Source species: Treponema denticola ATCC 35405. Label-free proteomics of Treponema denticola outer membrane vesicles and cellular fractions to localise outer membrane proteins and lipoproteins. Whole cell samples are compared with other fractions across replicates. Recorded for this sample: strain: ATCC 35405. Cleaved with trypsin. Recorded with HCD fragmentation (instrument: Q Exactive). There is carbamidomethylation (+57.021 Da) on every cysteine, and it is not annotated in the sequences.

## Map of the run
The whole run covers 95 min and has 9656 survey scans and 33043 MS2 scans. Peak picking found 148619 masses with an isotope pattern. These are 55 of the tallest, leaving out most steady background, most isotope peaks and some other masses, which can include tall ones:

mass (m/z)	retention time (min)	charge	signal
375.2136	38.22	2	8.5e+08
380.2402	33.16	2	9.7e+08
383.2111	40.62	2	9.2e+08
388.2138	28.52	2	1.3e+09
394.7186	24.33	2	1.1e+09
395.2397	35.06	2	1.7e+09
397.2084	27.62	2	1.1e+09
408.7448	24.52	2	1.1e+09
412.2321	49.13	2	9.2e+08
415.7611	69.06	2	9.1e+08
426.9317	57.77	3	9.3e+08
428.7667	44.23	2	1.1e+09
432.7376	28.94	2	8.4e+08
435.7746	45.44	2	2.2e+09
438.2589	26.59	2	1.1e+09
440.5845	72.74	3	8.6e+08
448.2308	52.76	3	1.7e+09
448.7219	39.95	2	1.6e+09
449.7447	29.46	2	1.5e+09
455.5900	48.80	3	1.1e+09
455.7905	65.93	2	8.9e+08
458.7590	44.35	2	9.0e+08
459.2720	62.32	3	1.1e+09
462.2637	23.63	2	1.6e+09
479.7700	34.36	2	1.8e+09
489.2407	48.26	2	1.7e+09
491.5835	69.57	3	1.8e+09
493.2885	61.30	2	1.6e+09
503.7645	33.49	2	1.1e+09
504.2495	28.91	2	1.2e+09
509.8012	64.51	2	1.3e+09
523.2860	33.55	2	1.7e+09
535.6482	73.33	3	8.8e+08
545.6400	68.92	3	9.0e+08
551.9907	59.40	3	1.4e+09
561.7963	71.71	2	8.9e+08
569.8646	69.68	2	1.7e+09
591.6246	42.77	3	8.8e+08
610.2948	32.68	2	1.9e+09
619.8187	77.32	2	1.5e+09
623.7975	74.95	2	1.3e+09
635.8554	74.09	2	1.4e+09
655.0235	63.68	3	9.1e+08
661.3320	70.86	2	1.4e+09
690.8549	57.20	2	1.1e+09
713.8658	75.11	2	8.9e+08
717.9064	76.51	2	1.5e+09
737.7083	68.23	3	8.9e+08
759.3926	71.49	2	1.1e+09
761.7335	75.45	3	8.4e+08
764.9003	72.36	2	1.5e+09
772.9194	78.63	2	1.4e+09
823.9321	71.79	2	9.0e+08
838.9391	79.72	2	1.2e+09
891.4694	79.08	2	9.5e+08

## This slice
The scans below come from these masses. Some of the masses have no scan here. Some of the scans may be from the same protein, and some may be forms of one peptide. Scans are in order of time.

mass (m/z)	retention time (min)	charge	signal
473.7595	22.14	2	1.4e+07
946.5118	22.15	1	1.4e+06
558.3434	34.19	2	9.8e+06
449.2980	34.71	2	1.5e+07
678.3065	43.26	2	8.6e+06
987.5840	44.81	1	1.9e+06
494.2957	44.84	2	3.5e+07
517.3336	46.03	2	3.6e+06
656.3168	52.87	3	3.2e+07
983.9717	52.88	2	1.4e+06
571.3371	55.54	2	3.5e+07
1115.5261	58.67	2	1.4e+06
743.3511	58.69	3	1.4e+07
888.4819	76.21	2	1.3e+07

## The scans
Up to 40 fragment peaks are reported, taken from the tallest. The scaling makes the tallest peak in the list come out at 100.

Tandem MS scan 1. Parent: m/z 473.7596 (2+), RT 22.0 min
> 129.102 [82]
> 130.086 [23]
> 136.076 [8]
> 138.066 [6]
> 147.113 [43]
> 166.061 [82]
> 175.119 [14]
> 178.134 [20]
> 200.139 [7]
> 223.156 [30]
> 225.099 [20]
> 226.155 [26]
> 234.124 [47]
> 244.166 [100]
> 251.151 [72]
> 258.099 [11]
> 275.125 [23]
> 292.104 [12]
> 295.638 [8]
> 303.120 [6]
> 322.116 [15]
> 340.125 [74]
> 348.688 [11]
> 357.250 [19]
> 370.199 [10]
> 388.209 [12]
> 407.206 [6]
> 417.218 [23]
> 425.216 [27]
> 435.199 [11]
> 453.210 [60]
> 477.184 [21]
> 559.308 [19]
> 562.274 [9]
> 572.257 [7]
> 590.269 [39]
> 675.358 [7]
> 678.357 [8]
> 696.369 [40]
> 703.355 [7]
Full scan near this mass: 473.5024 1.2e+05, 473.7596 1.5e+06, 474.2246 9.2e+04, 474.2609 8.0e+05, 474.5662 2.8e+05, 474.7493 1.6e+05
Top hit: IHHSDLPK
Estimated probability: 0.99
Ion assignments: 129.102: y1-H2O; 130.086: y1-NH3; 147.113: y1; 223.156: a2; 225.099: internal-HS; 226.155: y2-H2O; 244.166: y2; 251.151: b2; 275.125: internal-HH; 295.638: b5(2+); 322.116: internal-HSD-H2O; 340.125: internal-HSD; 348.688: y6(2+); 357.250: y3; 370.199: b3-H2O; 388.209: b3; 417.218: y7(2+); 453.210: internal-HSDL; 477.184: internal-HHSD; 559.308: y5; 562.274: a5; 572.257: b5-H2O; 590.269: b5; 675.358: a6; 678.357: y6-H2O; 696.369: y6; 703.355: b6

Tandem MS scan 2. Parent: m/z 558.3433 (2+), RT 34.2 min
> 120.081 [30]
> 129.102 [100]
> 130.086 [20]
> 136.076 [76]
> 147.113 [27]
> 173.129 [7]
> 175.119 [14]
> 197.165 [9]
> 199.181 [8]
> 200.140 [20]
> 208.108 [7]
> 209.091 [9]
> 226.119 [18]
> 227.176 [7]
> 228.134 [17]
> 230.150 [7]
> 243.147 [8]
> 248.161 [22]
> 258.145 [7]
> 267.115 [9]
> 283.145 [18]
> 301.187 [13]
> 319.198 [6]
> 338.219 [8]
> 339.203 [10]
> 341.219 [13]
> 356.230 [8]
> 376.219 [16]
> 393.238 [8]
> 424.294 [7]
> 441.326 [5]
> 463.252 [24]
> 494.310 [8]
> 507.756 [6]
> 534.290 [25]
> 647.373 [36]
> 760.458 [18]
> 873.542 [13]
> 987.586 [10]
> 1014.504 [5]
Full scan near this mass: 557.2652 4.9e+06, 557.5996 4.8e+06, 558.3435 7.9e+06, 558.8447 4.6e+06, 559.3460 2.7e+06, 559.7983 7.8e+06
Top hit: KNLILASGATK
Estimated probability: 0.99
Ion assignments: 129.102: y1-H2O; 130.086: y1-NH3; 147.113: y1; 199.181: internal-LI-CO; 200.140: internal-NL-CO; 226.119: b2-NH3; 227.176: internal-LI; 228.134: internal-NL; 230.150: y2-H2O; 243.147: b2; 248.161: y2; 301.187: y3-H2O; 319.198: y3; 338.219: b3-H2O; 339.203: b3-NH3; 341.219: internal-NLI; 356.230: b3; 376.219: y4; 463.252: y5; 534.290: y6; 647.373: y7; 760.458: y8; 873.542: y9; 987.586: y10

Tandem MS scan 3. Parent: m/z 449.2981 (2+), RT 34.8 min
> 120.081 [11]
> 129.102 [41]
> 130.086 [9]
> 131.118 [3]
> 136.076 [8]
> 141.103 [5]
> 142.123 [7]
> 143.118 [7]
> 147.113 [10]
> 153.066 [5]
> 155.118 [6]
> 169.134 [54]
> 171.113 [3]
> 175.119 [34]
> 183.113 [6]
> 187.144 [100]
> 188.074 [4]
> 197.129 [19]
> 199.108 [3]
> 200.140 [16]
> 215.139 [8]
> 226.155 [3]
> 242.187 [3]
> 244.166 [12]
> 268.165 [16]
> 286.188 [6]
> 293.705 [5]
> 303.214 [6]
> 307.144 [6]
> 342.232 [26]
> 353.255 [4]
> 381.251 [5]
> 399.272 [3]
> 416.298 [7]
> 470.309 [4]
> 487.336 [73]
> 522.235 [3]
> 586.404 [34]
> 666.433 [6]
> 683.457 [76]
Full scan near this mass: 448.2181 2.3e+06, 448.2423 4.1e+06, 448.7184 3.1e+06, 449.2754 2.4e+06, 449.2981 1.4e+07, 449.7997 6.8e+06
Top hit: TIPVAIKR
Estimated probability: 0.99
Ion assignments: 143.118: internal-VA-CO; 171.113: internal-VA; 175.119: y1; 187.144: a2; 197.129: b2-H2O; 215.139: b2; 242.187: internal-IK; 268.165: internal-PVA; 286.188: y2-NH3; 293.705: y5(2+); 303.214: y2; 342.232: y6(2+); 381.251: internal-IPVA; 399.272: y3-NH3; 416.298: y3; 470.309: y4-NH3; 487.336: y4; 586.404: y5; 666.433: y6-NH3; 683.457: y6

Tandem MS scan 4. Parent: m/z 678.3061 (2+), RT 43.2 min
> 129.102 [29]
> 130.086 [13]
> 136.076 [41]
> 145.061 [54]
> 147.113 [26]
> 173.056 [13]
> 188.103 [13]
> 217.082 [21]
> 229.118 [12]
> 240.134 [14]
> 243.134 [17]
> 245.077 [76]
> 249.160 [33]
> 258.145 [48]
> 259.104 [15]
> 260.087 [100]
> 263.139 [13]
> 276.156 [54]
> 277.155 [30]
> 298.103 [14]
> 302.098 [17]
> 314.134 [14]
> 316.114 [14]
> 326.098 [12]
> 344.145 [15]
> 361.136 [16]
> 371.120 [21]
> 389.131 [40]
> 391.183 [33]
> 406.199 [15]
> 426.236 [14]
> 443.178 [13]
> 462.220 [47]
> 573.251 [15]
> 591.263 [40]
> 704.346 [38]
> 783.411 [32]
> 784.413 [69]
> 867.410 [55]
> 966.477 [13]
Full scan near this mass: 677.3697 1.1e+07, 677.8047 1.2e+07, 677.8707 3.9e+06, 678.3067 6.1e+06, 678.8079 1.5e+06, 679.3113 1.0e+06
Top hit: SGDEVYLEADEK isolated at M+1
Estimated probability: 0.99
Ion assignments: 129.102: y1-H2O; 130.086: y1-NH3; 136.076: Y immonium; 145.061: b2; 147.113: y1; 173.056: internal-GD; 217.082: internal-DE-CO; 229.118: internal-EV; 243.134: internal-LE; 245.077: internal-DE; 249.160: internal-YL-CO; 258.145: y2-H2O; 260.087: b3; 263.139: internal-VY; 276.156: y2; 277.155: internal-YL; 298.103: internal-EAD-H2O; 302.098: internal-GDE; 316.114: internal-EAD; 344.145: internal-DEV; 361.136: a4; 371.120: b4-H2O; 389.131: b4; 391.183: y3; 406.199: internal-YLE; 462.220: y4; 573.251: y5-H2O; 591.263: y5; 704.346: y6; 867.410: y7; 966.477: y8

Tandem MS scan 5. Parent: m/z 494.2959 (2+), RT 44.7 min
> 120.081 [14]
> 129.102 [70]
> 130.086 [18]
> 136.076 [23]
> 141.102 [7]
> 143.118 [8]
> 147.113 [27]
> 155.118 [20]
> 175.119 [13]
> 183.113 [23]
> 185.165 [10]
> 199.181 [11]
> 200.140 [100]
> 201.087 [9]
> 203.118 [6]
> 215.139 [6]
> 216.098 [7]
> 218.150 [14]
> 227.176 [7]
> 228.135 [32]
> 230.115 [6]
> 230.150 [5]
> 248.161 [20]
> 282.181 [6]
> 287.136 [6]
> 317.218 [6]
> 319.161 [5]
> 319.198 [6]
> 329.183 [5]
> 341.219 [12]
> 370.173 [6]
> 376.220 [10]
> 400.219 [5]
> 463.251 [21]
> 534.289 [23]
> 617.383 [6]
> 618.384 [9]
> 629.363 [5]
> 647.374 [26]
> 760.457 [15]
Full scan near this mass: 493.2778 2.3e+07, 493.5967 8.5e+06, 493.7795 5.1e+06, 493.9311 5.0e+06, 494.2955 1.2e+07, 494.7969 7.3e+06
Against scan 2, the neutral mass is about 128.09 Da lighter. The peaks in common include that scan's y1, y2, y3, y4, y5, y6, y7 and y8. Moved by the same mass: that scan's b3 to 228.135 (b2 here).
Top hit: NLILASGATK
Estimated probability: 0.99
Ion assignments: 129.102: y1-H2O; 130.086: y1-NH3; 147.113: y1; 199.181: internal-LI-CO; 200.140: a2; 216.098: internal-ASG; 227.176: internal-LI; 228.135: b2; 230.115: internal-GAT; 230.150: y2-H2O; 248.161: y2; 287.136: internal-ASGA; 319.198: y3; 329.183: internal-LASG; 341.219: b3; 376.220: y4; 463.251: y5; 534.289: y6; 629.363: y7-H2O; 647.374: y7; 760.457: y8

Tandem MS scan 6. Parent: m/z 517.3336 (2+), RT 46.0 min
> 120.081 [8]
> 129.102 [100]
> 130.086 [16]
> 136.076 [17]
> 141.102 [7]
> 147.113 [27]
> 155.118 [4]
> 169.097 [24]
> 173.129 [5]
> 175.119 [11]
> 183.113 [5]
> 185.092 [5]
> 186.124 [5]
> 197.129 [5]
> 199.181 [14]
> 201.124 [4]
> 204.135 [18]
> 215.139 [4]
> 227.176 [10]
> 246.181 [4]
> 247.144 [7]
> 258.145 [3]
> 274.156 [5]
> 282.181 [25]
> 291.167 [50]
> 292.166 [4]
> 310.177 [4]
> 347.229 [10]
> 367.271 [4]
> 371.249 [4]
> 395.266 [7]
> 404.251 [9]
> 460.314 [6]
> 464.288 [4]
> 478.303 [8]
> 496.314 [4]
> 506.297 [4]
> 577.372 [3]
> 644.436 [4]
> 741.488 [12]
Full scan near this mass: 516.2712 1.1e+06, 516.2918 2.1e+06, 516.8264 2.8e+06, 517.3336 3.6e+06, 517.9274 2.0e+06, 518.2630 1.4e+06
Top hit: KYPAIITVK isolated at M+1
Estimated probability: 0.90
Ion assignments: 129.102: y1-H2O; 130.086: y1-NH3; 136.076: Y immonium; 147.113: y1; 246.181: y2; 274.156: b2-H2O; 282.181: internal-PAI; 292.166: b2; 347.229: y3; 371.249: y7(2+); 395.266: internal-PAII; 460.314: y4; 496.314: internal-PAIIT; 644.436: y6; 741.488: y7

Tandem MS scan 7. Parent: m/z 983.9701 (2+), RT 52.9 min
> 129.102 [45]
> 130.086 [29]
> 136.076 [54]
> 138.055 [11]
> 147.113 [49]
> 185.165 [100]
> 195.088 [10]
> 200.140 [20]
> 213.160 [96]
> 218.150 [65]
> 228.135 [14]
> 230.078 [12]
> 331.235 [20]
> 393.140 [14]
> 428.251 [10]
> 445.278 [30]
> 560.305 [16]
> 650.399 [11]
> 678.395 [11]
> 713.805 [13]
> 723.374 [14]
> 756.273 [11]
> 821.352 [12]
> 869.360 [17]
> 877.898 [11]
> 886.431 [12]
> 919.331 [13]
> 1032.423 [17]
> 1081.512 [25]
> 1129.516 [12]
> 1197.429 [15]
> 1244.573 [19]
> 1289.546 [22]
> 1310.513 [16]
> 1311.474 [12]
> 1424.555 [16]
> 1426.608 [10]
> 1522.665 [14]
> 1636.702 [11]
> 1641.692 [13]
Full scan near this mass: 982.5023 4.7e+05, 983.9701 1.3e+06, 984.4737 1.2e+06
Top hit: IVIGTGHCNEYYDNLAK
Estimated probability: 0.99
Ion assignments: 129.102: y1-H2O; 130.086: y1-NH3; 136.076: Y immonium; 147.113: y1; 185.165: a2; 195.088: internal-GH; 200.140: y2-H2O; 213.160: b2; 218.150: y2; 228.135: internal-NL; 230.078: internal-DN; 331.235: y3; 393.140: internal-YDN; 428.251: y4-NH3; 445.278: y4; 560.305: y5; 650.399: a7; 678.395: b7; 713.805: y11(2+); 723.374: y6; 821.352: y14(2+); 877.898: y15(2+); 886.431: y7; 1081.512: b10; 1129.516: y9; 1244.573: b11; 1289.546: y10; 1426.608: y11; 1522.665: b13; 1636.702: b14; 1641.692: y14

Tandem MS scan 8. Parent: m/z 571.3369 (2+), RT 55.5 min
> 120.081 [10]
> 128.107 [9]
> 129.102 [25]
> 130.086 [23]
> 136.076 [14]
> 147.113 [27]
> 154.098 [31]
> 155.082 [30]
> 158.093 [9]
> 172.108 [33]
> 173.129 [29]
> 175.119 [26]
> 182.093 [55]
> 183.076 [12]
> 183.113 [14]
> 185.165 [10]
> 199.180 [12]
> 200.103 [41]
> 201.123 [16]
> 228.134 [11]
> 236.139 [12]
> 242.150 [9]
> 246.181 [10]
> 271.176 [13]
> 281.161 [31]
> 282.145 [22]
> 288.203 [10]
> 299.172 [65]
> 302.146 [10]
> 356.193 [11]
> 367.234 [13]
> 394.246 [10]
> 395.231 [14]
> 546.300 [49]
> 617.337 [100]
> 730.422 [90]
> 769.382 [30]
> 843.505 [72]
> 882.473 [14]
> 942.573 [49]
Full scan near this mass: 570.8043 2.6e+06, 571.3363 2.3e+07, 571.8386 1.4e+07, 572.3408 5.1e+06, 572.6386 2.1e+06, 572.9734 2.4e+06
Top hit: QAVILAGGLGSR
Estimated probability: 0.99
Ion assignments: 158.093: y1-NH3; 172.108: a2; 175.119: y1; 182.093: b2-H2O; 183.076: b2-NH3; 200.103: b2; 228.134: internal-GGL; 242.150: internal-LAG; 271.176: a3; 281.161: b3-H2O; 282.145: b3-NH3; 299.172: b3; 302.146: y3-NH3; 394.246: b4-H2O; 395.231: b4-NH3; 546.300: y6; 617.337: y7; 730.422: y8; 843.505: y9; 942.573: y10

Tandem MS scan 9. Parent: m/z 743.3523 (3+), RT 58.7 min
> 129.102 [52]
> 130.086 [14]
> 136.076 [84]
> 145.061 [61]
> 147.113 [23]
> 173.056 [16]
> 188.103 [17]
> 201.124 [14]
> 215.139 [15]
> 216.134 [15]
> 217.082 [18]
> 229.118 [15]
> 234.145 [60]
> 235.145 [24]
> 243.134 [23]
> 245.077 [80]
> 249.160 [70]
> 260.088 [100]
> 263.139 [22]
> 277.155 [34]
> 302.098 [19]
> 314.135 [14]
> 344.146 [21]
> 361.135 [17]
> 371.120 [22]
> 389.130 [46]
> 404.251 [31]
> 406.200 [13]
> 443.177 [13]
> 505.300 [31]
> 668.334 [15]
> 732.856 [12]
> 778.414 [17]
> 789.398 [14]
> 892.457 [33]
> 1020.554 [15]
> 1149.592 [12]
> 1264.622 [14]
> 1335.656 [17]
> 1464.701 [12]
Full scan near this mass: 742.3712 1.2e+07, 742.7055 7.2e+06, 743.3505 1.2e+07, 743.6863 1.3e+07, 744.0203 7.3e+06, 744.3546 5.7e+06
Top hit: SGDEVYLEADEKNCLTGLSK
Estimated probability: 0.99
Ion assignments: 129.102: y1-H2O; 130.086: y1-NH3; 136.076: Y immonium; 145.061: b2; 147.113: y1; 173.056: internal-GD; 201.124: internal-LS; 215.139: internal-LT; 216.134: y2-H2O; 217.082: internal-DE-CO; 229.118: internal-EV; 234.145: y2; 235.145: internal-VY-CO; 243.134: internal-LE; 245.077: internal-DE; 249.160: internal-YL-CO; 260.088: b3; 263.139: internal-VY; 277.155: internal-YL; 302.098: internal-GDE; 344.146: internal-DEV; 361.135: a4; 371.120: b4-H2O; 389.130: b4; 404.251: y4; 406.200: internal-YLE; 505.300: y5; 668.334: y12(2+); 732.856: y13(2+); 778.414: y7; 789.398: y14(2+); 892.457: y8; 1020.554: y9; 1149.592: y10; 1264.622: y11; 1335.656: y12; 1464.701: y13

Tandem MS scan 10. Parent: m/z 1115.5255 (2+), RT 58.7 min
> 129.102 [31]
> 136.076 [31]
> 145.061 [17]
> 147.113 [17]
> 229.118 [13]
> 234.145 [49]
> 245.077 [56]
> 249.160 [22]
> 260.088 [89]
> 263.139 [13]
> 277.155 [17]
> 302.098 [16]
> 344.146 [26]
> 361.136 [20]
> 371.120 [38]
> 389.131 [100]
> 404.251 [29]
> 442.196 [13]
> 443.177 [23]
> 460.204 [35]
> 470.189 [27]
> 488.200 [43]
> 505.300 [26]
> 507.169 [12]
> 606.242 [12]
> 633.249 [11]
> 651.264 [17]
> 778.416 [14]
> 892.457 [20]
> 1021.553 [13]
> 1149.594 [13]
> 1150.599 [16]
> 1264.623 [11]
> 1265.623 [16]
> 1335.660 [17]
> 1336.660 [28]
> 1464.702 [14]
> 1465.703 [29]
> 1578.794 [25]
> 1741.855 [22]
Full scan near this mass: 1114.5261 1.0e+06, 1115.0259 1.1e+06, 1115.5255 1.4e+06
Top hit: SGDEVYLEADEKNCLTGLSK isolated at M+2
Estimated probability: 0.99
Ion assignments: 129.102: y1-H2O; 136.076: Y immonium; 145.061: b2; 147.113: y1; 229.118: internal-EV; 234.145: y2; 245.077: internal-DE; 249.160: internal-YL-CO; 260.088: b3; 263.139: internal-VY; 277.155: internal-YL; 302.098: internal-GDE; 344.146: internal-DEV; 361.136: a4; 371.120: b4-H2O; 389.131: b4; 404.251: y4; 460.204: a5; 470.189: b5-H2O; 488.200: b5; 505.300: y5; 633.249: b6-H2O; 651.264: b6; 778.416: y7; 892.457: y8; 1149.594: y10; 1150.599: y10 M+1; 1264.623: y11; 1265.623: y11 M+1; 1335.660: y12; 1336.660: y12 M+1; 1464.702: y13; 1465.703: y13 M+1

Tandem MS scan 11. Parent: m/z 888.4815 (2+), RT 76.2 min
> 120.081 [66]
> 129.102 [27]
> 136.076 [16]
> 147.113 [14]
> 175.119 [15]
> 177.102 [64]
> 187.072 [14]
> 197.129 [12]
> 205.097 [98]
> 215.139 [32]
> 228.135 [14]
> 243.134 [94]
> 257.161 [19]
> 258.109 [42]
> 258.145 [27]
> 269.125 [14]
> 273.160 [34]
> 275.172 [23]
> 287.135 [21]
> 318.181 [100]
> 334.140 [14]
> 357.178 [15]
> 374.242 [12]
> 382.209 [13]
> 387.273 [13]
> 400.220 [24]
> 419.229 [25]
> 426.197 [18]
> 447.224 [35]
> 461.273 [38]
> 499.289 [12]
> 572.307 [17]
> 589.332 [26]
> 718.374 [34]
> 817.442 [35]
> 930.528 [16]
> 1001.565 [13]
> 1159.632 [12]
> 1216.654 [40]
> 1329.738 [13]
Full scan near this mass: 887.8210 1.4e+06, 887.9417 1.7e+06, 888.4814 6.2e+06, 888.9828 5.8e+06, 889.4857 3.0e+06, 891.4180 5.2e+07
Top hit: GFLEIGGTAIVEQSVQK
Estimated probability: 0.99
Ion assignments: 120.081: F immonium; 129.102: y1-H2O; 147.113: y1; 177.102: a2; 205.097: b2; 215.139: internal-LE-CO; 228.135: internal-VQ; 243.134: internal-LE; 257.161: y2-H2O; 258.109: internal-EQ; 258.145: y2-NH3; 275.172: y2; 287.135: internal-GGTA; 318.181: b3; 357.178: internal-VEQ; 374.242: y3; 419.229: a4; 447.224: b4; 461.273: y4; 572.307: y5-NH3; 589.332: y5; 718.374: y6; 817.442: y7; 930.528: y8; 1001.565: y9; 1159.632: y11; 1216.654: y12; 1329.738: y13

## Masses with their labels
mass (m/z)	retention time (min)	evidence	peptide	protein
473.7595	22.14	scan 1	IHHSDLPK	pntC
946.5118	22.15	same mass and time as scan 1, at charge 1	IHHSDLPK	pntC
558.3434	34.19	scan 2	KNLILASGATK	pntC
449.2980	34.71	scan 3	TIPVAIKR	pntC
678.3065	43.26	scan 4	SGDEVYLEADEK isolated at M+1	pntC
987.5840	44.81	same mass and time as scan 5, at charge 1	NLILASGATK	pntC
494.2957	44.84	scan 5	NLILASGATK	pntC
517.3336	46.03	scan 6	KYPAIITVK isolated at M+1	pntC
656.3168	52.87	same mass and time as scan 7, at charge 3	IVIGTGHCNEYYDNLAK	pntC
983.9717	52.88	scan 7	IVIGTGHCNEYYDNLAK	pntC
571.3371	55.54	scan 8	QAVILAGGLGSR	pntC
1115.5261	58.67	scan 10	SGDEVYLEADEKNCLTGLSK isolated at M+2	pntC
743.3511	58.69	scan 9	SGDEVYLEADEKNCLTGLSK	pntC
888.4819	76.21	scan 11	GFLEIGGTAIVEQSVQK	pntC

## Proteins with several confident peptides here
- Scans 1, 2, 3, 4, 5, 6, 7, 8, 9, 10 and 11: 10 peptides of Bifunctional 2-aminoethylphosphonate cytidylyltransferase/aminotransferase (pntC, Q73MU2). These scans cover residues 4-15, 26-42, 51-76, 123-153, 185-192 and 205-212 of its 616 residues.